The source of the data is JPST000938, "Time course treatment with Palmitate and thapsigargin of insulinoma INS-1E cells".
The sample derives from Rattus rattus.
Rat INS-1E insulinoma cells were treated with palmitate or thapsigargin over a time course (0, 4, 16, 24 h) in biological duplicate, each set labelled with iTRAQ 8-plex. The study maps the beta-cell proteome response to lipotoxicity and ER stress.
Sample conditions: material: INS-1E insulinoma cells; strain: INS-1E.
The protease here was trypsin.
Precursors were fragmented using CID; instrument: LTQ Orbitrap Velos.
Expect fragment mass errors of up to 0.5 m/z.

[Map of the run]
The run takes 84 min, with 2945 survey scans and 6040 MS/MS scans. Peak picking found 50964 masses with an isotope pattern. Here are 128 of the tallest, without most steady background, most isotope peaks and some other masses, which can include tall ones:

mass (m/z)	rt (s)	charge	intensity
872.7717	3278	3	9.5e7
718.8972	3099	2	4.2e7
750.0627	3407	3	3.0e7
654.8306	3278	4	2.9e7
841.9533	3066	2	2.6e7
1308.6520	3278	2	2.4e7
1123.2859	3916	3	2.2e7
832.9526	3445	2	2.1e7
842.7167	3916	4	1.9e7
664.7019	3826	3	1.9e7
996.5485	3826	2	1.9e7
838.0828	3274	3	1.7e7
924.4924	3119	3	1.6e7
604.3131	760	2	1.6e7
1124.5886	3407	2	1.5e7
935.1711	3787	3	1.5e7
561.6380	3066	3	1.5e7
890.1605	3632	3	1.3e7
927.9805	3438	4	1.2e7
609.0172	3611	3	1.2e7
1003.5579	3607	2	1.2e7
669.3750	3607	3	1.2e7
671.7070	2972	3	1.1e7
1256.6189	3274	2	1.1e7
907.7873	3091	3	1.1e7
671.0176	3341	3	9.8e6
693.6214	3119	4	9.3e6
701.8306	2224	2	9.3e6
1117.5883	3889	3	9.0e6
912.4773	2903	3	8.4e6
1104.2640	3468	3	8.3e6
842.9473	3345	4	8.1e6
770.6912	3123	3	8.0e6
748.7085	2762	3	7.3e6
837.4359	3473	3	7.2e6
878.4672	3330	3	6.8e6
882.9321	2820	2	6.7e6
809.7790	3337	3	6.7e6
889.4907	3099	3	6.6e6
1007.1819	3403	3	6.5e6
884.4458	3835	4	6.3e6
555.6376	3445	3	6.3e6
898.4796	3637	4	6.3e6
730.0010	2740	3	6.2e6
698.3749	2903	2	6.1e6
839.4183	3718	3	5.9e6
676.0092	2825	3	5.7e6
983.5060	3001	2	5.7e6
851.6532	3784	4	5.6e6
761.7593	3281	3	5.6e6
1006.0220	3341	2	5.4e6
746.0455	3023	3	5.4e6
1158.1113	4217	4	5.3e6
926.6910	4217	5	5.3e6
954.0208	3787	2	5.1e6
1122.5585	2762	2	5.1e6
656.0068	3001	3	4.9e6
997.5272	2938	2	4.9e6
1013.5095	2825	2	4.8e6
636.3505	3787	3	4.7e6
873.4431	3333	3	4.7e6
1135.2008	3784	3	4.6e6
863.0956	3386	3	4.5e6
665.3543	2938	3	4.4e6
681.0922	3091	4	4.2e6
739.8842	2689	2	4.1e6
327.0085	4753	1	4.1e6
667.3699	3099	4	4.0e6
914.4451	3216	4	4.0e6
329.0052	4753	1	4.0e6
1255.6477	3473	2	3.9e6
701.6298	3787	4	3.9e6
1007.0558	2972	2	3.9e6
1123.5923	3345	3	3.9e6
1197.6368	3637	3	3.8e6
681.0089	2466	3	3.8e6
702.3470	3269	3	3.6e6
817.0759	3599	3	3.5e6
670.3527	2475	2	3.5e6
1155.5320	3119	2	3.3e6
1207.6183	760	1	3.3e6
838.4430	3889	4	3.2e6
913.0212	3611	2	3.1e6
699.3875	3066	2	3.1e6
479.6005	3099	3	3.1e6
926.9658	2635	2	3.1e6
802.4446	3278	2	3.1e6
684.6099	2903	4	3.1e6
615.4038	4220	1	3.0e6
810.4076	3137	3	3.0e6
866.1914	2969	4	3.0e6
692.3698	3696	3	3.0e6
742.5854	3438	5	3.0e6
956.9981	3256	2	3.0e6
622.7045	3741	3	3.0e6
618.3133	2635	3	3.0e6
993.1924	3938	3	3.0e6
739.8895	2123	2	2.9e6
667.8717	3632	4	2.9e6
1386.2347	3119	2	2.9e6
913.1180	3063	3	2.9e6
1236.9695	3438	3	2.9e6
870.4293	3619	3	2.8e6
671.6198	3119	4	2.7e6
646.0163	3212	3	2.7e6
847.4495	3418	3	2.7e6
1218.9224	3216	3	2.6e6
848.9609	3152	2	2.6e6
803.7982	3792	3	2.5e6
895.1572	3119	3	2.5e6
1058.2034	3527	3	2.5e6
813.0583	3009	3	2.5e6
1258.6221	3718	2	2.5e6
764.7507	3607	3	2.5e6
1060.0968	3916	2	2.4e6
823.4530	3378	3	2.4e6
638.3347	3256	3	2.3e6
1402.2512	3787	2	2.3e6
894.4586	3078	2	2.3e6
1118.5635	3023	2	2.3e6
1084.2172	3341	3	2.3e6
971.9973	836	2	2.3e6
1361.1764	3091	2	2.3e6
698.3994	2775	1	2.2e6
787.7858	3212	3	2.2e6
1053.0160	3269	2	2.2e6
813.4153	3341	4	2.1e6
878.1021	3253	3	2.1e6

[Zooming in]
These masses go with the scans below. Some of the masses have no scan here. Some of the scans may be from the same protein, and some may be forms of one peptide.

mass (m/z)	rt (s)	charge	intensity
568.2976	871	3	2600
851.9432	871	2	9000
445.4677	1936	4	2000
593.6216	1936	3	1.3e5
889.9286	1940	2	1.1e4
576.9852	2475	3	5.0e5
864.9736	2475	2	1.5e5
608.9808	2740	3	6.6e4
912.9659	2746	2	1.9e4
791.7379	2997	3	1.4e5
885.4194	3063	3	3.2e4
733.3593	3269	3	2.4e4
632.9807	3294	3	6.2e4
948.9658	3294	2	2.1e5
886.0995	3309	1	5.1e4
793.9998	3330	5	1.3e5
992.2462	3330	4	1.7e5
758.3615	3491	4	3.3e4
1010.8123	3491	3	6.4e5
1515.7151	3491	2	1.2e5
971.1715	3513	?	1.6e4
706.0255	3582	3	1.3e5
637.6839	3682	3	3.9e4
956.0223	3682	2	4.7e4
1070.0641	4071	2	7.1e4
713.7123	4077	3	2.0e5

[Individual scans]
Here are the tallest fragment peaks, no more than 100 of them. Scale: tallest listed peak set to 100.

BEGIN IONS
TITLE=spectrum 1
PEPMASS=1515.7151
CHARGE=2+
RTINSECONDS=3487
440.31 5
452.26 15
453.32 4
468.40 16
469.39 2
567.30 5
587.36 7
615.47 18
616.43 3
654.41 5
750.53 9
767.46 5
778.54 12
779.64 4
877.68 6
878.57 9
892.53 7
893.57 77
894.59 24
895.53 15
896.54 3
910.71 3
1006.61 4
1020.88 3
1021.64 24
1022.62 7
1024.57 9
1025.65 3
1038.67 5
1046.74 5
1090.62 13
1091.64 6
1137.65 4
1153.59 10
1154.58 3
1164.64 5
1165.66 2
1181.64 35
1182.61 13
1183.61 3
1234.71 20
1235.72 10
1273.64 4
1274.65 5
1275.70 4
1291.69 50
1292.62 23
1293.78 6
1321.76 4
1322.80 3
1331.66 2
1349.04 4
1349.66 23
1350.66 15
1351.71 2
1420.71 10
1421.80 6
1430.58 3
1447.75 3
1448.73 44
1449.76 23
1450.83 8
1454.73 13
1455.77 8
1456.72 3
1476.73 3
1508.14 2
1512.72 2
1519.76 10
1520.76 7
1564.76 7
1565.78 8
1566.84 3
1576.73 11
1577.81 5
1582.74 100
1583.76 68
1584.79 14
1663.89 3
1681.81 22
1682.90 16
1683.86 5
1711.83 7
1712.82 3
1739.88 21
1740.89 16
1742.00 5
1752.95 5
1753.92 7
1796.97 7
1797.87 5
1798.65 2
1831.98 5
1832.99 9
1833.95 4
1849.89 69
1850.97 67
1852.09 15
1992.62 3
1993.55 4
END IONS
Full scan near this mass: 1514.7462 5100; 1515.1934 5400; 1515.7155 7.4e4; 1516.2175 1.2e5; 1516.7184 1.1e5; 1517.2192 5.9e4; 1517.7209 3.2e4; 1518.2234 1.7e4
Top hit: (+304.21)-YFYDQC(+57.02)PAVAGYGPIEQLSDYNR, high, 99%
From: Cytochrome b-c1 complex subunit 1, mitochondrial (Uqcrc1, Q68FY0, Rattus norvegicus)
Interpreted peaks: 452.26 -> y3, 567.30 -> y4, 654.41 -> y5, 767.46 -> y6, 895.53 -> y7, 1024.57 -> y8, 1137.65 -> y9, 1234.71 -> y10, 1291.69 -> y11, 1454.73 -> y12, 1582.74 -> y14, 1681.81 -> y15, 1752.95 -> y16, 1849.89 -> y17, 468.40 -> b1, 615.47 -> b2, 778.54 -> b3, 893.57 -> b4, 1021.64 -> b5, 1181.64 -> b6, 1349.66 -> b8, 1448.73 -> b9, 1519.76 -> b10, 1576.73 -> b11, 1739.88 -> b12, 1796.97 -> b13, 878.57 -> y7-NH3, 1006.61 -> y8-H2O, 1273.64 -> y11-H2O, 1274.65 -> y11-NH3, 1564.76 -> y14-H2O, 1565.78 -> y14-NH3, 1663.89 -> y15-H2O, 1831.98 -> y17-H2O, 1832.99 -> y17-NH3, 1164.64 -> b6-NH3, 1331.66 -> b8-H2O, 440.31 -> a1, 587.36 -> a2, 750.53 -> a3, 1153.59 -> a6, 1321.76 -> a8, 1420.71 -> a9, 1711.83 -> a12, 453.32 -> y3 M+1, 469.39 -> b1 M+1, 616.43 -> b2 M+1, 779.64 -> b3 M+1, 894.59 -> b4 M+1, 896.54 -> y7 M+1, 1022.62 -> b5 M+1, 1025.65 -> y8 M+1, 1165.66 -> b6-NH3 M+1, 1182.61 -> b6 M+1, 1235.72 -> y10 M+1, 1275.70 -> y11-NH3 M+1, 1292.62 -> y11 M+1, 1350.66 -> b8 M+1, 1449.76 -> b9 M+1, 1455.77 -> y12 M+1, 1520.76 -> b10 M+1, 1566.84 -> y14-NH3 M+1, 1577.81 -> b11 M+1, 1583.76 -> y14 M+1, 1682.90 -> y15 M+1, 1740.89 -> b12 M+1, 1797.87 -> b13 M+1, 1833.95 -> y17-NH3 M+1, 1850.97 -> y17 M+1

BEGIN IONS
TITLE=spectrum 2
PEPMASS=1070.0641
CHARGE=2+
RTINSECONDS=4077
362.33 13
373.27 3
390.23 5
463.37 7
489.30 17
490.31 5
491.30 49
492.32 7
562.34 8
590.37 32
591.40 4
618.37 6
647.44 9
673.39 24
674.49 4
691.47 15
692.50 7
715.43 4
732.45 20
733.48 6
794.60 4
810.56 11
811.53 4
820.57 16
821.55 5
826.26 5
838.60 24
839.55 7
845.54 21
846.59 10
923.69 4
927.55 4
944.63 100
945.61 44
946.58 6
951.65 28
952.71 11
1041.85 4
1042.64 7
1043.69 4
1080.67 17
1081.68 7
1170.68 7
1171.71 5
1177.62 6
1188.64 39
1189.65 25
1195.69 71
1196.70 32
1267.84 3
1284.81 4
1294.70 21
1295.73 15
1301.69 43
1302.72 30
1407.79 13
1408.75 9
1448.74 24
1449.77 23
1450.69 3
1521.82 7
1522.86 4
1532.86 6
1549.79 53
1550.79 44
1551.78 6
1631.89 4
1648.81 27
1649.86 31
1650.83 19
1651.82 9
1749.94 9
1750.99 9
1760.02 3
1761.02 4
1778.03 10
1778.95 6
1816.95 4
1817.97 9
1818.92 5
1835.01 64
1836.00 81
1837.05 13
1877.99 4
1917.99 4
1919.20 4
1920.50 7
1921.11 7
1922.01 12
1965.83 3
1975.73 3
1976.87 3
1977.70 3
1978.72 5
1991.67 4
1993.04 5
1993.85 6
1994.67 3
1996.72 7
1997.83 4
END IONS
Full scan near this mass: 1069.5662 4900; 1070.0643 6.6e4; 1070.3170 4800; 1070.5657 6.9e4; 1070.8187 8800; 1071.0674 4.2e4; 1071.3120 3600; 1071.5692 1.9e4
Top hit: (+304.21)-GEVTFLEDVLNEVQSR, high, 99%
From: Probable arginine--tRNA ligase, mitochondrial (Rars2, B0BNA3, Rattus norvegicus)
Interpreted peaks: 390.23 -> y3, 489.30 -> y4, 618.37 -> y5, 732.45 -> y6, 845.54 -> y7, 944.63 -> y8, 1188.64 -> y10, 1301.69 -> y11, 1448.74 -> y12, 1549.79 -> y13, 1648.81 -> y14, 1778.03 -> y15, 362.33 -> b1, 491.30 -> b2, 590.37 -> b3, 691.47 -> b4, 838.60 -> b5, 951.65 -> b6, 1080.67 -> b7, 1195.69 -> b8, 1294.70 -> b9, 1407.79 -> b10, 1521.82 -> b11, 1749.94 -> b13, 1877.99 -> b14, 373.27 -> y3-NH3, 715.43 -> y6-NH3, 927.55 -> y8-NH3, 1042.64 -> y9-NH3, 1170.68 -> y10-H2O, 1532.86 -> y13-NH3, 1631.89 -> y14-NH3, 1760.02 -> y15-H2O, 673.39 -> b4-H2O, 820.57 -> b5-H2O, 1177.62 -> b8-H2O, 463.37 -> a2, 562.34 -> a3, 810.56 -> a5, 923.69 -> a6, 490.31 -> y4 M+1, 492.32 -> b2 M+1, 591.40 -> b3 M+1, 674.49 -> b4-H2O M+1, 692.50 -> b4 M+1, 733.48 -> y6 M+1, 821.55 -> b5-H2O M+1, 839.55 -> b5 M+1, 846.59 -> y7 M+1, 945.61 -> y8 M+1, 952.71 -> b6 M+1, 1043.69 -> y9-NH3 M+1, 1081.68 -> b7 M+1, 1171.71 -> y10-H2O M+1, 1189.65 -> y10 M+1, 1196.70 -> b8 M+1, 1295.73 -> b9 M+1, 1302.72 -> y11 M+1, 1408.75 -> b10 M+1, 1449.77 -> y12 M+1, 1522.86 -> b11 M+1, 1550.79 -> y13 M+1, 1649.86 -> y14 M+1, 1750.99 -> b13 M+1, 1778.95 -> y15 M+1

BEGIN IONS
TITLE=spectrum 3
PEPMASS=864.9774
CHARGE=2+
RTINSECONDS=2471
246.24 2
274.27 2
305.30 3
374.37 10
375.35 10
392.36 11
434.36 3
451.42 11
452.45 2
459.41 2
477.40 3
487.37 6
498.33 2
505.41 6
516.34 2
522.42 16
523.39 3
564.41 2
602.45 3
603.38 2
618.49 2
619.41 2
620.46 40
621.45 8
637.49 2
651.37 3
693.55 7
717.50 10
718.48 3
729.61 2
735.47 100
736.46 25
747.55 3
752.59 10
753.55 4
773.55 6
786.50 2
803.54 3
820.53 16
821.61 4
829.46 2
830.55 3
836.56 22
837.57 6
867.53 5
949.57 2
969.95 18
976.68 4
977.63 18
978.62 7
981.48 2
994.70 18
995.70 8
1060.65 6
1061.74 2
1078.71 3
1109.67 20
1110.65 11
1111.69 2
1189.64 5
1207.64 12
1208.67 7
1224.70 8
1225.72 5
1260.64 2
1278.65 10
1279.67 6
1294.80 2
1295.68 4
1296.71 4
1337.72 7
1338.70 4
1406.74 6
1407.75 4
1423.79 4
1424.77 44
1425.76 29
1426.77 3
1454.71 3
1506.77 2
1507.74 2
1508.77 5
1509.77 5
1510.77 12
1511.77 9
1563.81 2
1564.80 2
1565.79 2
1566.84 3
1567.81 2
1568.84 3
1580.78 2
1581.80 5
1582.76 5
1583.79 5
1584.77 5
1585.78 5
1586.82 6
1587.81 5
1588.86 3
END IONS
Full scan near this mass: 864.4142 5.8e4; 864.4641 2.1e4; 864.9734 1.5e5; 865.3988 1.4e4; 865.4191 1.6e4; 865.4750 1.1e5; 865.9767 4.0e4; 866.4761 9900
Top hit: (+304.21)-SIDDEITEAK(+304.21), high, 99%
From: 5'-AMP-activated protein kinase catalytic subunit alpha-1 (Prkaa1, P54645, Rattus norvegicus)
Interpreted peaks: 451.42 -> y1, 522.42 -> y2, 651.37 -> y3, 752.59 -> y4, 994.70 -> y6, 1109.67 -> y7, 1224.70 -> y8, 1337.72 -> y9, 392.36 -> b1, 620.46 -> b3, 735.47 -> b4, 977.63 -> b6, 1078.71 -> b7, 1207.64 -> b8, 1278.65 -> b9, 434.36 -> y1-NH3, 976.68 -> y6-H2O, 487.37 -> b2-H2O, 602.45 -> b3-H2O, 717.50 -> b4-H2O, 1060.65 -> b7-H2O, 1189.64 -> b8-H2O, 1260.64 -> b9-H2O, 477.40 -> a2, 836.56 -> a5, 949.57 -> a6, 452.45 -> y1 M+1, 523.39 -> y2 M+1, 621.45 -> b3 M+1, 736.46 -> b4 M+1, 753.55 -> y4 M+1, 978.62 -> b6 M+1, 995.70 -> y6 M+1, 1061.74 -> b7-H2O M+1, 1110.65 -> y7 M+1, 1208.67 -> b8 M+1, 1225.72 -> y8 M+1, 1279.67 -> b9 M+1, 1338.70 -> y9 M+1

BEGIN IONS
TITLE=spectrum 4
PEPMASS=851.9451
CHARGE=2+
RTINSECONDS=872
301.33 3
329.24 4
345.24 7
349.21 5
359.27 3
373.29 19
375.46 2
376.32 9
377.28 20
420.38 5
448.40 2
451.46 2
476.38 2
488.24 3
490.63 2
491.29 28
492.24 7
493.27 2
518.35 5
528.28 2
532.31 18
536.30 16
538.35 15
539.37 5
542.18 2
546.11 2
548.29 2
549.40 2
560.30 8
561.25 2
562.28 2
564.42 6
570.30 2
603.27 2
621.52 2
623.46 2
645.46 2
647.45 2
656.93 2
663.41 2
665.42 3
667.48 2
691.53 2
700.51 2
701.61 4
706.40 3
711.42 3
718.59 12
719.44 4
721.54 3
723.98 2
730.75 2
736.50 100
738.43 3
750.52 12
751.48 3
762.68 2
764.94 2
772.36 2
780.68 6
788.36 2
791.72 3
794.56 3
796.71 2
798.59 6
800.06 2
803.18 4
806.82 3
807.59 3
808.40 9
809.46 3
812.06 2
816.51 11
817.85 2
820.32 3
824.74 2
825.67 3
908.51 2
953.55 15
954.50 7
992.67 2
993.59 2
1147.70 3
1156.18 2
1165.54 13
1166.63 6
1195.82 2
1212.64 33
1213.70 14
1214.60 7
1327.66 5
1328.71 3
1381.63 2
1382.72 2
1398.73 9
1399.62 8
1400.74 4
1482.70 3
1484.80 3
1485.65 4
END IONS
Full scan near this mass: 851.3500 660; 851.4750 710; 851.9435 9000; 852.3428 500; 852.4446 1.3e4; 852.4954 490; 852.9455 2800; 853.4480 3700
Top hit: (+304.21)-ADGYNQPDSK(+304.21), high, 99%
From: Heterogeneous nuclear ribonucleoprotein Q (Hnrnpr, Q566E4, Rattus norvegicus)
Interpreted peaks: 538.35 -> y2, 750.52 -> y4, 992.67 -> y6, 1212.64 -> y8, 1327.66 -> y9, 376.32 -> b1, 491.29 -> b2, 548.29 -> b3, 711.42 -> b4, 953.55 -> b6, 1165.54 -> b8, 808.40 -> b5-NH3, 492.24 -> b2 M+1, 539.37 -> y2 M+1, 751.48 -> y4 M+1, 809.46 -> b5-NH3 M+1, 954.50 -> b6 M+1, 993.59 -> y6 M+1, 1166.63 -> b8 M+1, 1213.70 -> y8 M+1, 1328.71 -> y9 M+1

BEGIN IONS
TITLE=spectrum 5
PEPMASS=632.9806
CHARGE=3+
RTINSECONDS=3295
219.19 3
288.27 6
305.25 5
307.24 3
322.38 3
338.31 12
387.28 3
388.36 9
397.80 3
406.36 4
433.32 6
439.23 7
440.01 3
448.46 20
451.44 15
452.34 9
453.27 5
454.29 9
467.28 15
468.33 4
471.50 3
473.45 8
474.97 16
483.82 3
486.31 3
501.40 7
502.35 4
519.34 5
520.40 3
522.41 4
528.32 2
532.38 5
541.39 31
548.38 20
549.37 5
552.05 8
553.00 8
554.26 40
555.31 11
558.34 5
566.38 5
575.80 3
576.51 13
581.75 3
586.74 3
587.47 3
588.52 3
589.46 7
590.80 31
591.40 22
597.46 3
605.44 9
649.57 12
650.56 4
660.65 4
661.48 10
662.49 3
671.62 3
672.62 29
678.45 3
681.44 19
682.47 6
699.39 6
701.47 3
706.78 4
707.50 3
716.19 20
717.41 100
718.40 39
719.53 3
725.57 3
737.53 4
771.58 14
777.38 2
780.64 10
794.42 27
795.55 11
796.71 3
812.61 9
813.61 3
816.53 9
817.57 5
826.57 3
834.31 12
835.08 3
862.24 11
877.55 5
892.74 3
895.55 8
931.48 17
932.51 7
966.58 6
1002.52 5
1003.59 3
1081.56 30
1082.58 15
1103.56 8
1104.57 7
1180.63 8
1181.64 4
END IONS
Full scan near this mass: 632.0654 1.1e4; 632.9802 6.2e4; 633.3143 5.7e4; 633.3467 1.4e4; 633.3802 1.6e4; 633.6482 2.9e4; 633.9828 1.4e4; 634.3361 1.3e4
Top hit: (+304.21)-FNDITADVYSEYR, high, 99%
From: Transmembrane anterior posterior transformation 1 (Tapt1, A0A8I6A632, Rattus norvegicus)
Interpreted peaks: 338.31 -> y2, 467.28 -> y3, 554.26 -> y4, 717.41 -> y5, 816.53 -> y6, 931.48 -> y7, 1002.52 -> y8, 1103.56 -> y9, 566.38 -> b2, 681.44 -> b3, 794.42 -> b4, 895.55 -> b5, 448.46 -> b5^2+, 966.58 -> b6, 483.82 -> b6^2+, 1081.56 -> b7, 541.39 -> b7^2+, 1180.63 -> b8, 590.80 -> b8^2+, 672.62 -> b9^2+, 716.19 -> b10^2+, 780.64 -> b11^2+, 862.24 -> b12^2+, 699.39 -> y5-H2O, 548.38 -> b2-H2O, 877.55 -> b5-H2O, 474.97 -> b6-H2O^2+, 771.58 -> b11-H2O^2+, 468.33 -> y3 M+1, 555.31 -> y4 M+1, 682.47 -> b3 M+1, 718.40 -> y5 M+1, 795.55 -> b4 M+1, 817.57 -> y6 M+1, 932.51 -> y7 M+1, 1003.59 -> y8 M+1, 1082.58 -> b7 M+1, 1104.57 -> y9 M+1, 1181.64 -> b8 M+1

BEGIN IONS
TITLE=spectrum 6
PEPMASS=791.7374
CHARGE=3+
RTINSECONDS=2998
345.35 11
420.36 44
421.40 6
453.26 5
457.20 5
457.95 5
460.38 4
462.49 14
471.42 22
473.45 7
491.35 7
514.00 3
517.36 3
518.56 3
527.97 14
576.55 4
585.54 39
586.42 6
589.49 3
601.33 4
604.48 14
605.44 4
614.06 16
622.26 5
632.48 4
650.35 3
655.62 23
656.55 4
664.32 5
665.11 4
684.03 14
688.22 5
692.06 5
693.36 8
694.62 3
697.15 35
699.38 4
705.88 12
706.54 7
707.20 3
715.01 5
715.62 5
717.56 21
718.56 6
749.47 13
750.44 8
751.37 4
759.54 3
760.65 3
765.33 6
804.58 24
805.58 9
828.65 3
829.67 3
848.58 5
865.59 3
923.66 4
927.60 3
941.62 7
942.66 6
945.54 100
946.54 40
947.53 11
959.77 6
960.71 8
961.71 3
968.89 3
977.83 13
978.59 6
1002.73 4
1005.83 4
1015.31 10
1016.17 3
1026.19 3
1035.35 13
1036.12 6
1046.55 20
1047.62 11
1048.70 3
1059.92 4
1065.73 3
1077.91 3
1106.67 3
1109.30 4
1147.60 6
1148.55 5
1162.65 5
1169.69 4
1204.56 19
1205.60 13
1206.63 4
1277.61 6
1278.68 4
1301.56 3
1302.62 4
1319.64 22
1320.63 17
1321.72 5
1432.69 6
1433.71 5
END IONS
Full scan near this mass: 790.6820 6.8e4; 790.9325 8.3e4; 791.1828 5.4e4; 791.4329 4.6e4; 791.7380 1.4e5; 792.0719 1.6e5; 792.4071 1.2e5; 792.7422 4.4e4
Top hit: (+304.21)-N(+0.98)ALISHLDGTTPVC(+57.02)EDIGR, high, 98%
From: Cytochrome b-c1 complex subunit 1, mitochondrial (Uqcrc1, Q68FY0, Rattus norvegicus)
Interpreted peaks: 345.35 -> y3, 460.38 -> y4, 589.49 -> y5, 749.47 -> y6, 848.58 -> y7, 945.54 -> y8, 1046.55 -> y9, 1147.60 -> y10, 1204.56 -> y11, 1319.64 -> y12, 1432.69 -> y13, 977.83 -> y18^2+, 420.36 -> b1, 491.35 -> b2, 604.48 -> b3, 717.56 -> b4, 804.58 -> b5, 941.62 -> b6, 471.42 -> b6^2+, 527.97 -> b7^2+, 1169.69 -> b8, 585.54 -> b8^2+, 614.06 -> b9^2+, 715.01 -> b11^2+, 1015.31 -> b16^2+, 923.66 -> b6-H2O, 655.62 -> b10-H2O^2+, 421.40 -> b1 M+1, 605.44 -> b3 M+1, 718.56 -> b4 M+1, 750.44 -> y6 M+1, 805.58 -> b5 M+1, 946.54 -> y8 M+1, 1047.62 -> y9 M+1, 1148.55 -> y10 M+1, 1205.60 -> y11 M+1, 1320.63 -> y12 M+1, 1433.71 -> y13 M+1

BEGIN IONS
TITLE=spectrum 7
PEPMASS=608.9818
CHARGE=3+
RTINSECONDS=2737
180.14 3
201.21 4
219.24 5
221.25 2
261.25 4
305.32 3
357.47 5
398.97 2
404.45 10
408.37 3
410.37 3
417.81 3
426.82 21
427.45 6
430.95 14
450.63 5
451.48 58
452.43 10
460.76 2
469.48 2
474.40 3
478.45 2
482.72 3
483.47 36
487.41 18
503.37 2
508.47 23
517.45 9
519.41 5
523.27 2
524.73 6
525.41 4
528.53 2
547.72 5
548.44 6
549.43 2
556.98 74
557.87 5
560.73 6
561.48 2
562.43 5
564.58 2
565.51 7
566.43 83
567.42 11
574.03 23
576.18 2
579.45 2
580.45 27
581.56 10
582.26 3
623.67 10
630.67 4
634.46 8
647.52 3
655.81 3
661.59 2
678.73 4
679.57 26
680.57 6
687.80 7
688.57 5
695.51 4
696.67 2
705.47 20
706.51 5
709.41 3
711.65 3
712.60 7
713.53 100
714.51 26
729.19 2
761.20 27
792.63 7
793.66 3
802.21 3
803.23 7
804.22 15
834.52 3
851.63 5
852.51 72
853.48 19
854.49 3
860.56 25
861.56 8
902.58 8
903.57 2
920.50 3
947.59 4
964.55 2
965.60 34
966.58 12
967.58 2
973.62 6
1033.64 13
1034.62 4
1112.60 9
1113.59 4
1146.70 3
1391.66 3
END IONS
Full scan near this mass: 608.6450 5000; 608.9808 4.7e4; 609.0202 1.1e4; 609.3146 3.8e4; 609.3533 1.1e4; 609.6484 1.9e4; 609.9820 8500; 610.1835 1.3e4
Top hit: (+304.21)-VDDAM(+15.99)LM(+15.99)FDK(+304.21), high, 99%
From: RNA-binding protein Musashi homolog 1 (Msi1, Q8K3P4, Rattus norvegicus)
Interpreted peaks: 451.48 -> y1, 566.43 -> y2, 713.53 -> y3, 860.56 -> y4, 430.95 -> y4^2+, 973.62 -> y5, 487.41 -> y5^2+, 404.45 -> b1, 519.41 -> b2, 634.46 -> b3, 705.47 -> b4, 852.51 -> b5, 426.82 -> b5^2+, 965.60 -> b6, 483.47 -> b6^2+, 1112.60 -> b7, 556.98 -> b7^2+, 695.51 -> y3-H2O, 834.52 -> b5-H2O, 947.59 -> b6-H2O, 452.43 -> y1 M+1, 567.42 -> y2 M+1, 696.67 -> y3-H2O M+1, 706.51 -> b4 M+1, 714.51 -> y3 M+1, 853.48 -> b5 M+1, 861.56 -> y4 M+1, 966.58 -> b6 M+1, 1113.59 -> b7 M+1

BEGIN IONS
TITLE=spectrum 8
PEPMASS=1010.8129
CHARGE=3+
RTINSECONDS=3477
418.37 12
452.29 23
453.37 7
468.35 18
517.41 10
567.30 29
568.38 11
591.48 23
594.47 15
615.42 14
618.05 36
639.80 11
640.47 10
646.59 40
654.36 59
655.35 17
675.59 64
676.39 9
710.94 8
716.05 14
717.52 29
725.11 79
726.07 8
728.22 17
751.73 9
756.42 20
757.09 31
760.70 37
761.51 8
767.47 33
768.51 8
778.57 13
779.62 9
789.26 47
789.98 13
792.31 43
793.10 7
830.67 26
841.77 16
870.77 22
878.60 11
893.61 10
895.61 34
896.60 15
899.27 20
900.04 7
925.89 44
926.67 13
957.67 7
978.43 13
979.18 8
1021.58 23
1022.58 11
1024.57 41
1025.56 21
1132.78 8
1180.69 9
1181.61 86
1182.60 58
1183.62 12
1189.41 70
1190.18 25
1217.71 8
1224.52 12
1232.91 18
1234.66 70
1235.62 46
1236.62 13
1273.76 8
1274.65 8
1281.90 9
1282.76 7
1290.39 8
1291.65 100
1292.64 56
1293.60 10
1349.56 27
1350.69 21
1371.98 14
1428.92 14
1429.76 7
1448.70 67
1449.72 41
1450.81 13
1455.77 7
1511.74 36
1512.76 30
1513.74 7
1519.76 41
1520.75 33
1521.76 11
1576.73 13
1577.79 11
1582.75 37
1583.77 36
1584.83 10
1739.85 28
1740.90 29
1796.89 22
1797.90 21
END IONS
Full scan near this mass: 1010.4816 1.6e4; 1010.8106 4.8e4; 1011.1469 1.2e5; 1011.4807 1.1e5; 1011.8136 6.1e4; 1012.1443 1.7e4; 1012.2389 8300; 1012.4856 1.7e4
Same neutral mass as scan 1, in a different charge state and at about the same time. The peaks in common include scan 1's y4, y5, y6, y7, y8, y10, y11 and y14.
Top hit: (+304.21)-YFYDQC(+57.02)PAVAGYGPIEQLSDYNR, high, 99%
From: Cytochrome b-c1 complex subunit 1, mitochondrial (Uqcrc1, Q68FY0, Rattus norvegicus)
Interpreted peaks: 452.29 -> y3, 567.30 -> y4, 654.36 -> y5, 767.47 -> y6, 895.61 -> y7, 1024.57 -> y8, 1234.66 -> y10, 618.05 -> y10^2+, 1291.65 -> y11, 646.59 -> y11^2+, 728.22 -> y12^2+, 1511.74 -> y13, 756.42 -> y13^2+, 1582.75 -> y14, 792.31 -> y14^2+, 841.77 -> y15^2+, 925.89 -> y17^2+, 468.35 -> b1, 615.42 -> b2, 778.57 -> b3, 893.61 -> b4, 1021.58 -> b5, 1181.61 -> b6, 591.48 -> b6^2+, 1349.56 -> b8, 1448.70 -> b9, 1519.76 -> b10, 1576.73 -> b11, 789.26 -> b11^2+, 1739.85 -> b12, 870.77 -> b12^2+, 1796.89 -> b13, 899.27 -> b13^2+, 1132.78 -> b17^2+, 1189.41 -> b18^2+, 1232.91 -> b19^2+, 1290.39 -> b20^2+, 1371.98 -> b21^2+, 1428.92 -> b22^2+, 1217.71 -> y10-NH3, 1274.65 -> y11-NH3, 453.37 -> y3 M+1, 568.38 -> y4 M+1, 655.35 -> y5 M+1, 768.51 -> y6 M+1, 896.60 -> y7 M+1, 1022.58 -> b5 M+1, 1025.56 -> y8 M+1, 1182.60 -> b6 M+1, 1235.62 -> y10 M+1, 1292.64 -> y11 M+1, 1350.69 -> b8 M+1, 1449.72 -> b9 M+1, 1512.76 -> y13 M+1, 1520.75 -> b10 M+1, 1577.79 -> b11 M+1, 1583.77 -> y14 M+1, 1740.90 -> b12 M+1, 1797.90 -> b13 M+1

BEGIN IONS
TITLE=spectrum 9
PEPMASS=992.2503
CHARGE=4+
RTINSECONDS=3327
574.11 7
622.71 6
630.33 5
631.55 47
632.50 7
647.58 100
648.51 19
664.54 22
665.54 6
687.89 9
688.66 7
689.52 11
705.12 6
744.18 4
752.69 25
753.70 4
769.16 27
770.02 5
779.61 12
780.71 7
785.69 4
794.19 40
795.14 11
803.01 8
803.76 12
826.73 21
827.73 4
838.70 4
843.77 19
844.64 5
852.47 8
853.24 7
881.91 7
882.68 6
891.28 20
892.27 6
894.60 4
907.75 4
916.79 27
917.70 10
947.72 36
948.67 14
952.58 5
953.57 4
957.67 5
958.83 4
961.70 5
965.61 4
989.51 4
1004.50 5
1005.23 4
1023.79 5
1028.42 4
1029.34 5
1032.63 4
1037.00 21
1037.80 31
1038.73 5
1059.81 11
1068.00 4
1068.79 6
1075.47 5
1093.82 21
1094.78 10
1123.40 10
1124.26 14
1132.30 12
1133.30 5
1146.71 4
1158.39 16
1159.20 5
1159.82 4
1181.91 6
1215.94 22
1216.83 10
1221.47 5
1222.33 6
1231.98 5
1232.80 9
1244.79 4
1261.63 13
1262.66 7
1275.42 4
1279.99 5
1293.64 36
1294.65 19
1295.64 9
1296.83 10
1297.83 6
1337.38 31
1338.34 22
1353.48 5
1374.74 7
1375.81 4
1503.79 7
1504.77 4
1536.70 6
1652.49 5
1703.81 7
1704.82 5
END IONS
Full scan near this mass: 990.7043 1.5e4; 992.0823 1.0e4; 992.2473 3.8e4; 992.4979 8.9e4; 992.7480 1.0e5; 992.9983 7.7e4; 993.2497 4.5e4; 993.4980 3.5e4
Top hit: (+304.21)-LRDSANANDIETVQQLLEDGADPC(+57.02)AADDK(+304.21)GR, high, 99%
From: Ankyrin repeat domain-containing protein 54 (Ankrd54, Q566C8, Rattus norvegicus)
Interpreted peaks: 664.54 -> y3, 779.61 -> y4, 894.60 -> y5, 965.61 -> y6, 1293.64 -> y9, 769.16 -> y12^2+, 826.73 -> y13^2+, 891.28 -> y14^2+, 947.72 -> y15^2+, 1132.30 -> y18^2+, 1181.91 -> y19^2+, 1296.83 -> y21^2+, 1353.48 -> y22^2+, 689.52 -> b3, 961.70 -> b6, 1032.63 -> b7, 1146.71 -> b8, 1261.63 -> b9, 631.55 -> b9^2+, 1374.74 -> b10, 687.89 -> b10^2+, 1503.79 -> b11, 752.69 -> b11^2+, 803.01 -> b12^2+, 916.79 -> b14^2+, 1037.00 -> b16^2+, 1093.82 -> b17^2+, 1158.39 -> b18^2+, 1215.94 -> b19^2+, 1337.38 -> b22^2+, 647.58 -> y9^2+ or y3-NH3, 665.54 -> y3 M+1, 780.71 -> y4 M+1, 1262.66 -> b9 M+1, 1294.65 -> y9 M+1, 1375.81 -> b10 M+1, 1504.77 -> b11 M+1

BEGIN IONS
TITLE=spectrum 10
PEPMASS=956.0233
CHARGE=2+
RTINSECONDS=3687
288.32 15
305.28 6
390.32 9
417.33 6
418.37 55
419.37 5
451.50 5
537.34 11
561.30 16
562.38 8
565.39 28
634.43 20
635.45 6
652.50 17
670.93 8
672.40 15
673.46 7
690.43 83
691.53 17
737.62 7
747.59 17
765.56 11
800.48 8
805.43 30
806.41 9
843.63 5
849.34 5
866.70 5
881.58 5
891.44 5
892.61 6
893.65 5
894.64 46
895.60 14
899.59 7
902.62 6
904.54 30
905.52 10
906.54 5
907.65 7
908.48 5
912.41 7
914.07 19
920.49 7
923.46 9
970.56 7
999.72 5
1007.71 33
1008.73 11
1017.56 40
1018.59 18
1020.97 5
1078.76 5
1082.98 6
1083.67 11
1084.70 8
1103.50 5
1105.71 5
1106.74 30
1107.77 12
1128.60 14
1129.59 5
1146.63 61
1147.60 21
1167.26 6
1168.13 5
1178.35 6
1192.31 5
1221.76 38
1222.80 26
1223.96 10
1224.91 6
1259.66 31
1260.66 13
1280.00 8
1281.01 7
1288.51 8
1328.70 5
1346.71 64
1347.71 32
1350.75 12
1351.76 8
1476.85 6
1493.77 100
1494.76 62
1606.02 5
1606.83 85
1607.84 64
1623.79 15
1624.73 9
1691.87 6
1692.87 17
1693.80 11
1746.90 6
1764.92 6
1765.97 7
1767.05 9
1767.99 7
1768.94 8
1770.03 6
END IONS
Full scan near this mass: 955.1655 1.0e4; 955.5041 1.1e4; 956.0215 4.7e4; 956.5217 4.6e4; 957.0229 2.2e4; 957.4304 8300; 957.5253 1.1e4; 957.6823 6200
Top hit: (+304.21)-LFSIELVDESGEIR, high, 99%
From: Replication protein A subunit (Rpa1, Q7TP21, Rattus norvegicus)
Interpreted peaks: 288.32 -> y2, 417.33 -> y3, 561.30 -> y5, 690.43 -> y6, 805.43 -> y7, 904.54 -> y8, 1017.56 -> y9, 1146.63 -> y10, 1259.66 -> y11, 1346.71 -> y12, 1493.77 -> y13, 418.37 -> b1, 565.39 -> b2, 652.50 -> b3, 765.56 -> b4, 894.64 -> b5, 1007.71 -> b6, 1106.74 -> b7, 1221.76 -> b8, 1350.75 -> b9, 1623.79 -> b12, 672.40 -> y6-H2O, 1128.60 -> y10-H2O, 1328.70 -> y12-H2O, 634.43 -> b3-H2O, 1606.02 -> b12-H2O, 390.32 -> a1, 537.34 -> a2, 737.62 -> a4, 866.70 -> a5, 1078.76 -> a7, 747.59 -> b4-H2O or y13^2+, 419.37 -> b1 M+1, 691.53 -> y6 M+1, 806.41 -> y7 M+1, 895.60 -> b5 M+1, 905.52 -> y8 M+1, 1008.73 -> b6 M+1, 1018.59 -> y9 M+1, 1107.77 -> b7 M+1, 1147.60 -> y10 M+1, 1222.80 -> b8 M+1, 1260.66 -> y11 M+1, 1347.71 -> y12 M+1, 1351.76 -> b9 M+1, 1624.73 -> b12 M+1

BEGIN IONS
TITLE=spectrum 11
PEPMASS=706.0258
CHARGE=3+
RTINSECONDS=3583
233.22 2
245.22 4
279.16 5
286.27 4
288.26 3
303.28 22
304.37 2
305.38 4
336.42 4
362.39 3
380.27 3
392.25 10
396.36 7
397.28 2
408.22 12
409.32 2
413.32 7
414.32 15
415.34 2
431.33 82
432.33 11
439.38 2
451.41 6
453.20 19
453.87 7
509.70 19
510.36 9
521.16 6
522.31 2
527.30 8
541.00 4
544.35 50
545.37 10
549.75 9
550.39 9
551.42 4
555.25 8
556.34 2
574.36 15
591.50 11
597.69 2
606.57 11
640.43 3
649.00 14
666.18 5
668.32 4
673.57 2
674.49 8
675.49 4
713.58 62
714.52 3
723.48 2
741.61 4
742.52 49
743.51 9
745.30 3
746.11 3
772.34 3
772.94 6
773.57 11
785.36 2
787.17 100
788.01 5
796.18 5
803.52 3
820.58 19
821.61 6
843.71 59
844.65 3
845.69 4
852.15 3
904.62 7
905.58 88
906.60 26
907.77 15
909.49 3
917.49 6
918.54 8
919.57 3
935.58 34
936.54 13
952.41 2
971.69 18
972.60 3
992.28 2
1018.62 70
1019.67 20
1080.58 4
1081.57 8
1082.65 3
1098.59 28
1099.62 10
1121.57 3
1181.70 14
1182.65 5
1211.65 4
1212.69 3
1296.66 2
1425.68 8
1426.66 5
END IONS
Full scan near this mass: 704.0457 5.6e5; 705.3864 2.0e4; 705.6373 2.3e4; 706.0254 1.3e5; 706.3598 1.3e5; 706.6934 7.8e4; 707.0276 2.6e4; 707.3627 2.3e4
Top hit: (+304.21)-GPDPAYIYDEFLQQR, high, 99%
From: Gse1 coiled-coil protein (Gse1, A0A8I6AG34, Rattus norvegicus)
Interpreted peaks: 303.28 -> y2, 431.33 -> y3, 544.35 -> y4, 820.58 -> y6, 935.58 -> y7, 1098.59 -> y8, 549.75 -> y8^2+, 1211.65 -> y9, 606.57 -> y9^2+, 723.48 -> y11^2+, 362.39 -> b1, 574.36 -> b3, 742.52 -> b5, 905.58 -> b6, 1018.62 -> b7, 509.70 -> b7^2+, 1181.70 -> b8, 591.50 -> b8^2+, 1296.66 -> b9, 649.00 -> b9^2+, 1425.68 -> b10, 713.58 -> b10^2+, 787.17 -> b11^2+, 843.71 -> b12^2+, 971.69 -> b14^2+, 286.27 -> y2-NH3, 413.32 -> y3-H2O, 414.32 -> y3-NH3, 527.30 -> y4-NH3, 674.49 -> y5-NH3, 803.52 -> y6-NH3, 917.49 -> y7-H2O, 918.54 -> y7-NH3, 1080.58 -> y8-H2O, 1081.57 -> y8-NH3, 415.34 -> y3-NH3 M+1, 432.33 -> y3 M+1, 545.37 -> y4 M+1, 675.49 -> y5-NH3 M+1, 743.51 -> b5 M+1, 821.61 -> y6 M+1, 906.60 -> b6 M+1, 919.57 -> y7-NH3 M+1, 936.54 -> y7 M+1, 1019.67 -> b7 M+1, 1082.65 -> y8-NH3 M+1, 1099.62 -> y8 M+1, 1182.65 -> b8 M+1, 1212.69 -> y9 M+1, 1426.66 -> b10 M+1

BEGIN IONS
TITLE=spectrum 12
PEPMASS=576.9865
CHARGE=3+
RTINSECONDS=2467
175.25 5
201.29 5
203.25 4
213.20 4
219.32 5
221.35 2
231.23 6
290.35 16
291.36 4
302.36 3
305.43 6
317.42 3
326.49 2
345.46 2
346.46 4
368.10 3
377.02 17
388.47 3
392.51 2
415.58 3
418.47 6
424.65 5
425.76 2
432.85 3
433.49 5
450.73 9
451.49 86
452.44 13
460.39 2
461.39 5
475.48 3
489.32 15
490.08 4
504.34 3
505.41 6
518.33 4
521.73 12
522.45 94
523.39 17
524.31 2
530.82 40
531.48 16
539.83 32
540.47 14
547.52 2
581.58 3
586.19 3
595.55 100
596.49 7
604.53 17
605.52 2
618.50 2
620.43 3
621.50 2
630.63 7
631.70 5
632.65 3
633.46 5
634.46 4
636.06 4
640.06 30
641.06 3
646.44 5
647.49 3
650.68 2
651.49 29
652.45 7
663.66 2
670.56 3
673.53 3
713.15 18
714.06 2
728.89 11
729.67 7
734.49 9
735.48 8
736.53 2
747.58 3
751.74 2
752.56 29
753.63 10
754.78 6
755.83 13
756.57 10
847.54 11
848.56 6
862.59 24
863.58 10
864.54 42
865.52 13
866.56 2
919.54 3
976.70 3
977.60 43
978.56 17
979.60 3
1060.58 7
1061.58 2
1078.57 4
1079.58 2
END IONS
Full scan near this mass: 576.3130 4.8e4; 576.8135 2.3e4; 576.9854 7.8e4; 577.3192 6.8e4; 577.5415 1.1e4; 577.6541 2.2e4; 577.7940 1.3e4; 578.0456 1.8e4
The same neutral mass as scan 3, at another charge and at about the same time. Shared peaks include scan 3's b3, b6, b7, y1, y2, y3 and y4.
Top hit: (+304.21)-SIDDEITEAK(+304.21), high, 99%
From: 5'-AMP-activated protein kinase catalytic subunit alpha-1 (Prkaa1, P54645, Rattus norvegicus)
Interpreted peaks: 451.49 -> y1, 522.45 -> y2, 651.49 -> y3, 752.56 -> y4, 377.02 -> y4^2+, 620.43 -> b3, 864.54 -> b5, 977.60 -> b6, 1078.57 -> b7, 539.83 -> b7^2+, 604.53 -> b8^2+, 640.06 -> b9^2+, 633.46 -> y3-H2O, 734.49 -> y4-H2O, 530.82 -> b7-H2O^2+, 595.55 -> b8-H2O^2+, 452.44 -> y1 M+1, 523.39 -> y2 M+1, 652.45 -> y3 M+1, 753.63 -> y4 M+1, 978.56 -> b6 M+1, 1079.58 -> b7 M+1

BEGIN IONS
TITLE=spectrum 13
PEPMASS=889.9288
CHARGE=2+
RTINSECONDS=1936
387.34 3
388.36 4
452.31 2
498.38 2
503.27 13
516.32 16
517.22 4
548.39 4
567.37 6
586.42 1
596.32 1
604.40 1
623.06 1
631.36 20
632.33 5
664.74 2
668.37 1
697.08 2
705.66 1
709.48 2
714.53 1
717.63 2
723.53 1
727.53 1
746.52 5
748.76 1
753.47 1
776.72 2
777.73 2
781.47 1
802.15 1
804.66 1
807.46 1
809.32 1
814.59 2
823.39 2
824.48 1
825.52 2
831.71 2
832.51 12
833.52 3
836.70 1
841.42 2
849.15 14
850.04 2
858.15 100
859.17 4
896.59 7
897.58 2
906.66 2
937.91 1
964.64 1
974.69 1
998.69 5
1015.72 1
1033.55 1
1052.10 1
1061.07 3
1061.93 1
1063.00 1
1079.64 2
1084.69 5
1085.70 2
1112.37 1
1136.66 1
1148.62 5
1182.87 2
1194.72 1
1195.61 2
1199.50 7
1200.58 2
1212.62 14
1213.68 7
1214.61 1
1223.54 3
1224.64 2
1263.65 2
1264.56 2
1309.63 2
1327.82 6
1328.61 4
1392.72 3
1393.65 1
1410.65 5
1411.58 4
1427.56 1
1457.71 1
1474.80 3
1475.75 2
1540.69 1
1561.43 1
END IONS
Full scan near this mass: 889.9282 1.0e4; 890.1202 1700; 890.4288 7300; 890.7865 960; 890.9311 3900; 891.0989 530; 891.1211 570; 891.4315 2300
Top hit: (+304.21)-M(+15.99)DTIDHDDEVIR, high, 99%
From: ubiquitinyl hydrolase 1 (Usp9x, A0A0G2K2C7, Rattus norvegicus)
Interpreted peaks: 387.34 -> y3, 516.32 -> y4, 631.36 -> y5, 746.52 -> y6, 998.69 -> y8, 1212.62 -> y10, 1327.82 -> y11, 567.37 -> b2, 896.59 -> b5, 1148.62 -> b7, 1263.65 -> b8, 1392.72 -> b9, 517.22 -> y4 M+1, 632.33 -> y5 M+1, 897.58 -> b5 M+1, 1213.68 -> y10 M+1, 1264.56 -> b8 M+1, 1393.65 -> b9 M+1

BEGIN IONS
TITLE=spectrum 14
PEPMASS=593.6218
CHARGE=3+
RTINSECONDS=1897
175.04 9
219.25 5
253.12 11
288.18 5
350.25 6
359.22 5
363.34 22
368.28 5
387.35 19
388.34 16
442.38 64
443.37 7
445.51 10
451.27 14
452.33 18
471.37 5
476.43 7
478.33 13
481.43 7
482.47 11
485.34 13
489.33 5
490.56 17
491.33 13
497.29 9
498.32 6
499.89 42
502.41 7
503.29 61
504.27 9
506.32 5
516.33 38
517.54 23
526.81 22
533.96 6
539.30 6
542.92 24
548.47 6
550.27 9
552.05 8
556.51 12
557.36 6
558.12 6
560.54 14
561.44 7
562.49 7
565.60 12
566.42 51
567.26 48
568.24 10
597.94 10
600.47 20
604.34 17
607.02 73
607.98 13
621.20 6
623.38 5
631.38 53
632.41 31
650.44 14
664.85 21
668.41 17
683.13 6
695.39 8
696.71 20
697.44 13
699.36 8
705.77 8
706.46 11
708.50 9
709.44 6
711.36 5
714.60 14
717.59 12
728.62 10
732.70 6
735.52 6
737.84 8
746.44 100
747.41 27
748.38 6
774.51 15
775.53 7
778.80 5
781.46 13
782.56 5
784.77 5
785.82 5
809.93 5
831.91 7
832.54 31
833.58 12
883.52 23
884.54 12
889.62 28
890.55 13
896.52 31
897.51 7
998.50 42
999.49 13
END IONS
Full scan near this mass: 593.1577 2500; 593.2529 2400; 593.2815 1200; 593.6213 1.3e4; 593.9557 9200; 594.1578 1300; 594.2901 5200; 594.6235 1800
Same neutral mass as scan 13, in a different charge state. The peaks in common include scan 13's b5, y3, y4, y5 and y8.
Top hit: (+304.21)-M(+15.99)DTIDHDDEVIR, high, 99%
From: ubiquitinyl hydrolase 1 (Usp9x, A0A0G2K2C7, Rattus norvegicus)
Interpreted peaks: 175.04 -> y1, 288.18 -> y2, 387.35 -> y3, 516.33 -> y4, 631.38 -> y5, 883.52 -> y7, 442.38 -> y7^2+, 998.50 -> y8, 499.89 -> y8^2+, 556.51 -> y9^2+, 607.02 -> y10^2+, 452.33 -> b1, 668.41 -> b3, 781.46 -> b4, 896.52 -> b5, 623.38 -> b8-H2O^2+, 539.30 -> a2, 746.44 -> y6 or b10^2+, 782.56 -> b4 M+1, 884.54 -> y7 M+1, 897.51 -> b5 M+1, 999.49 -> y8 M+1

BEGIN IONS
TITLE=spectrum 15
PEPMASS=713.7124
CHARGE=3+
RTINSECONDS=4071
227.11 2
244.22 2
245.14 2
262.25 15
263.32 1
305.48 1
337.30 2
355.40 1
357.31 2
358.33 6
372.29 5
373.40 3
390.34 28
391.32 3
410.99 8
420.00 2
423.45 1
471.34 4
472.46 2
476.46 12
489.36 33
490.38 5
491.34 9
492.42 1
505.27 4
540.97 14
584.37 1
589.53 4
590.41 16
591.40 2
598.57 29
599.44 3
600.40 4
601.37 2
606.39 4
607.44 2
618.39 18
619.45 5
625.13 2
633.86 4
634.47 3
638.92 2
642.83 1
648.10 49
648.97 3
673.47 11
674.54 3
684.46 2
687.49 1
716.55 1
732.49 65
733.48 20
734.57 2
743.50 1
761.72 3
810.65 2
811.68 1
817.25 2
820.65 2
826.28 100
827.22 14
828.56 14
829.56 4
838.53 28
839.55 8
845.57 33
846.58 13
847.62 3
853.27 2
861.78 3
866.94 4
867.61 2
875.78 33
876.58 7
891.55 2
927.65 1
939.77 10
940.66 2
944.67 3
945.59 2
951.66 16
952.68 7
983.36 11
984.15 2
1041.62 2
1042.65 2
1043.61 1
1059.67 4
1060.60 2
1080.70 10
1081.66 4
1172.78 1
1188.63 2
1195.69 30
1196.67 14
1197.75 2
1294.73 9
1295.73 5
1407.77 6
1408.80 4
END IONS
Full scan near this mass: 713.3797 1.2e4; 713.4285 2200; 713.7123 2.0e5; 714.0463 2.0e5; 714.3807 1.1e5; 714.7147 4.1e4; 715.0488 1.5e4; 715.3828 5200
Same neutral mass as scan 2, at another charge and at about the same time. Shared peaks include that scan's b10, y3, y4, y5, y6, y7, y8 and y10.
Top hit: (+304.21)-GEVTFLEDVLNEVQSR, high, 99%
From: Probable arginine--tRNA ligase, mitochondrial (Rars2, B0BNA3, Rattus norvegicus)
Interpreted peaks: 262.25 -> y2, 390.34 -> y3, 489.36 -> y4, 618.39 -> y5, 732.49 -> y6, 845.57 -> y7, 944.67 -> y8, 1059.67 -> y9, 1188.63 -> y10, 491.34 -> b2, 590.41 -> b3, 838.53 -> b5, 951.66 -> b6, 476.46 -> b6^2+, 1080.70 -> b7, 540.97 -> b7^2+, 1195.69 -> b8, 598.57 -> b8^2+, 1294.73 -> b9, 648.10 -> b9^2+, 1407.77 -> b10, 761.72 -> b11^2+, 826.28 -> b12^2+, 875.78 -> b13^2+, 939.77 -> b14^2+, 983.36 -> b15^2+, 244.22 -> y2-H2O, 372.29 -> y3-H2O, 471.34 -> y4-H2O, 600.40 -> y5-H2O, 828.56 -> y7-NH3, 1041.62 -> y9-H2O, 673.47 -> b4-H2O, 589.53 -> b8-H2O^2+, 391.32 -> y3 M+1, 490.38 -> y4 M+1, 492.42 -> b2 M+1, 591.40 -> b3 M+1, 601.37 -> y5-H2O M+1, 619.45 -> y5 M+1, 674.54 -> b4-H2O M+1, 733.48 -> y6 M+1, 829.56 -> y7-NH3 M+1, 839.55 -> b5 M+1, 846.58 -> y7 M+1, 945.59 -> y8 M+1, 952.68 -> b6 M+1, 1060.60 -> y9 M+1, 1081.66 -> b7 M+1, 1196.67 -> b8 M+1, 1295.73 -> b9 M+1, 1408.80 -> b10 M+1

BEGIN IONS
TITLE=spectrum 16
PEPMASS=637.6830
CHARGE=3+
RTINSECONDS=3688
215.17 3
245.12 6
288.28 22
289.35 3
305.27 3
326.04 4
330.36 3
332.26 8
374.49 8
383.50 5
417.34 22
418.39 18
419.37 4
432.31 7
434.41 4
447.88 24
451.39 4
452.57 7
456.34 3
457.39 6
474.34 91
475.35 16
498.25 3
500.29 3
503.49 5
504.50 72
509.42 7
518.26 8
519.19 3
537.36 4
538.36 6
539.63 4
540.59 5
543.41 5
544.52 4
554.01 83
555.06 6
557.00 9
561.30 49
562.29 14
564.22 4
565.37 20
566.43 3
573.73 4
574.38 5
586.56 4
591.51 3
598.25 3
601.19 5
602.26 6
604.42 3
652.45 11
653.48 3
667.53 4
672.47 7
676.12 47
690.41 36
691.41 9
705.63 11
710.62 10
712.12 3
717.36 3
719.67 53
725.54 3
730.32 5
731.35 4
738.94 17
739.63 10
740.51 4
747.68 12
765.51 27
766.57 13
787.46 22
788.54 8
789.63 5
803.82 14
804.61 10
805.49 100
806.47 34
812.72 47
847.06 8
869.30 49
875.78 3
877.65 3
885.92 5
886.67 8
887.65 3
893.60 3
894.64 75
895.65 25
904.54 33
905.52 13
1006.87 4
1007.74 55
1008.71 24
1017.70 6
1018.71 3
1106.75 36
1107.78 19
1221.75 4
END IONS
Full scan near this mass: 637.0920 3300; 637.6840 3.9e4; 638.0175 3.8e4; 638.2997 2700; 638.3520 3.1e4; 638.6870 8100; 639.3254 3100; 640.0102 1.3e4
The same neutral mass as scan 10, in a different charge state and at about the same time. The peaks in common include that scan's b8, y2, y3, y5, y6, y7, y8 and y9.
Top hit: (+304.21)-LFSIELVDESGEIR, high, 99%
From: Replication protein A subunit (Rpa1, Q7TP21, Rattus norvegicus)
Interpreted peaks: 288.28 -> y2, 417.34 -> y3, 474.34 -> y4, 561.30 -> y5, 690.41 -> y6, 805.49 -> y7, 904.54 -> y8, 1017.70 -> y9, 509.42 -> y9^2+, 747.68 -> y13^2+, 652.45 -> b3, 765.51 -> b4, 894.64 -> b5, 447.88 -> b5^2+, 1007.74 -> b6, 504.50 -> b6^2+, 1106.75 -> b7, 554.01 -> b7^2+, 1221.75 -> b8, 676.12 -> b9^2+, 719.67 -> b10^2+, 812.72 -> b12^2+, 869.30 -> b13^2+, 456.34 -> y4-H2O, 543.41 -> y5-H2O, 787.46 -> y7-H2O, 710.62 -> b10-H2O^2+, 475.35 -> y4 M+1, 562.29 -> y5 M+1, 653.48 -> b3 M+1, 691.41 -> y6 M+1, 766.57 -> b4 M+1, 788.54 -> y7-H2O M+1, 806.47 -> y7 M+1, 895.65 -> b5 M+1, 905.52 -> y8 M+1, 1008.71 -> b6 M+1, 1018.71 -> y9 M+1, 1107.78 -> b7 M+1

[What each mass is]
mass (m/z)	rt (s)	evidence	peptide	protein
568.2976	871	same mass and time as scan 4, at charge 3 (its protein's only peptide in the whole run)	(+304.21)-ADGYNQPDSK(+304.21)	Hnrnpr (rests on one peptide)
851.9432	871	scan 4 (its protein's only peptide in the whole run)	(+304.21)-ADGYNQPDSK(+304.21)	Hnrnpr (rests on one peptide)
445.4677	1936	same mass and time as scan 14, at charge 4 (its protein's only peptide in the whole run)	(+304.21)-M(+15.99)DTIDHDDEVIR	Usp9x (rests on one peptide)
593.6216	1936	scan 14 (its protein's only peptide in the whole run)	(+304.21)-M(+15.99)DTIDHDDEVIR	Usp9x (rests on one peptide)
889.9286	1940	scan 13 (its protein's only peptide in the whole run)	(+304.21)-M(+15.99)DTIDHDDEVIR	Usp9x (rests on one peptide)
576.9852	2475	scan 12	(+304.21)-SIDDEITEAK(+304.21)	Prkaa1
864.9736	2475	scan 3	(+304.21)-SIDDEITEAK(+304.21)	Prkaa1
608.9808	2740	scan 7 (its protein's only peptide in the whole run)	(+304.21)-VDDAM(+15.99)LM(+15.99)FDK(+304.21)	Msi1 (rests on one peptide)
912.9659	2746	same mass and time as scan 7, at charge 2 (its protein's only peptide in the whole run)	(+304.21)-VDDAM(+15.99)LM(+15.99)FDK(+304.21)	Msi1 (rests on one peptide)
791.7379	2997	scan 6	(+304.21)-N(+0.98)ALISHLDGTTPVC(+57.02)EDIGR	Uqcrc1
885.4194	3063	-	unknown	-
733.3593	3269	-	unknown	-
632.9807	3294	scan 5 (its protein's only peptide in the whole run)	(+304.21)-FNDITADVYSEYR	Tapt1 (rests on one peptide)
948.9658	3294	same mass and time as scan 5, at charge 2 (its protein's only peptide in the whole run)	(+304.21)-FNDITADVYSEYR	Tapt1 (rests on one peptide)
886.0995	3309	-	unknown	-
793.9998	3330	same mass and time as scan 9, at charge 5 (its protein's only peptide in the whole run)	(+304.21)-LRDSANANDIETVQQLLEDGADPC(+57.02)AADDK(+304.21)GR	Ankrd54 (rests on one peptide)
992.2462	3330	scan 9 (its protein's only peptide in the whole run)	(+304.21)-LRDSANANDIETVQQLLEDGADPC(+57.02)AADDK(+304.21)GR	Ankrd54 (rests on one peptide)
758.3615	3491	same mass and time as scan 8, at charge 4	(+304.21)-YFYDQC(+57.02)PAVAGYGPIEQLSDYNR	Uqcrc1
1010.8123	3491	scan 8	(+304.21)-YFYDQC(+57.02)PAVAGYGPIEQLSDYNR	Uqcrc1
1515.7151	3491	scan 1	(+304.21)-YFYDQC(+57.02)PAVAGYGPIEQLSDYNR	Uqcrc1
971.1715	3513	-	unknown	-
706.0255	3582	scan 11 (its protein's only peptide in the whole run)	(+304.21)-GPDPAYIYDEFLQQR	Gse1 (rests on one peptide)
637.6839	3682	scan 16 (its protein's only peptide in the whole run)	(+304.21)-LFSIELVDESGEIR	Rpa1 (rests on one peptide)
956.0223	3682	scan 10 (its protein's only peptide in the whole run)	(+304.21)-LFSIELVDESGEIR	Rpa1 (rests on one peptide)
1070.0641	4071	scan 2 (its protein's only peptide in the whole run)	(+304.21)-GEVTFLEDVLNEVQSR	Rars2 (rests on one peptide)
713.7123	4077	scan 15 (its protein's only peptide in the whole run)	(+304.21)-GEVTFLEDVLNEVQSR	Rars2 (rests on one peptide)

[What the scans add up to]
- Scans 1, 6 and 8: 2 peptides of Cytochrome b-c1 complex subunit 1, mitochondrial (Uqcrc1, Q68FY0, Rattus norvegicus). These scans cover residues 397-415 and 448-470 of its 480 residues.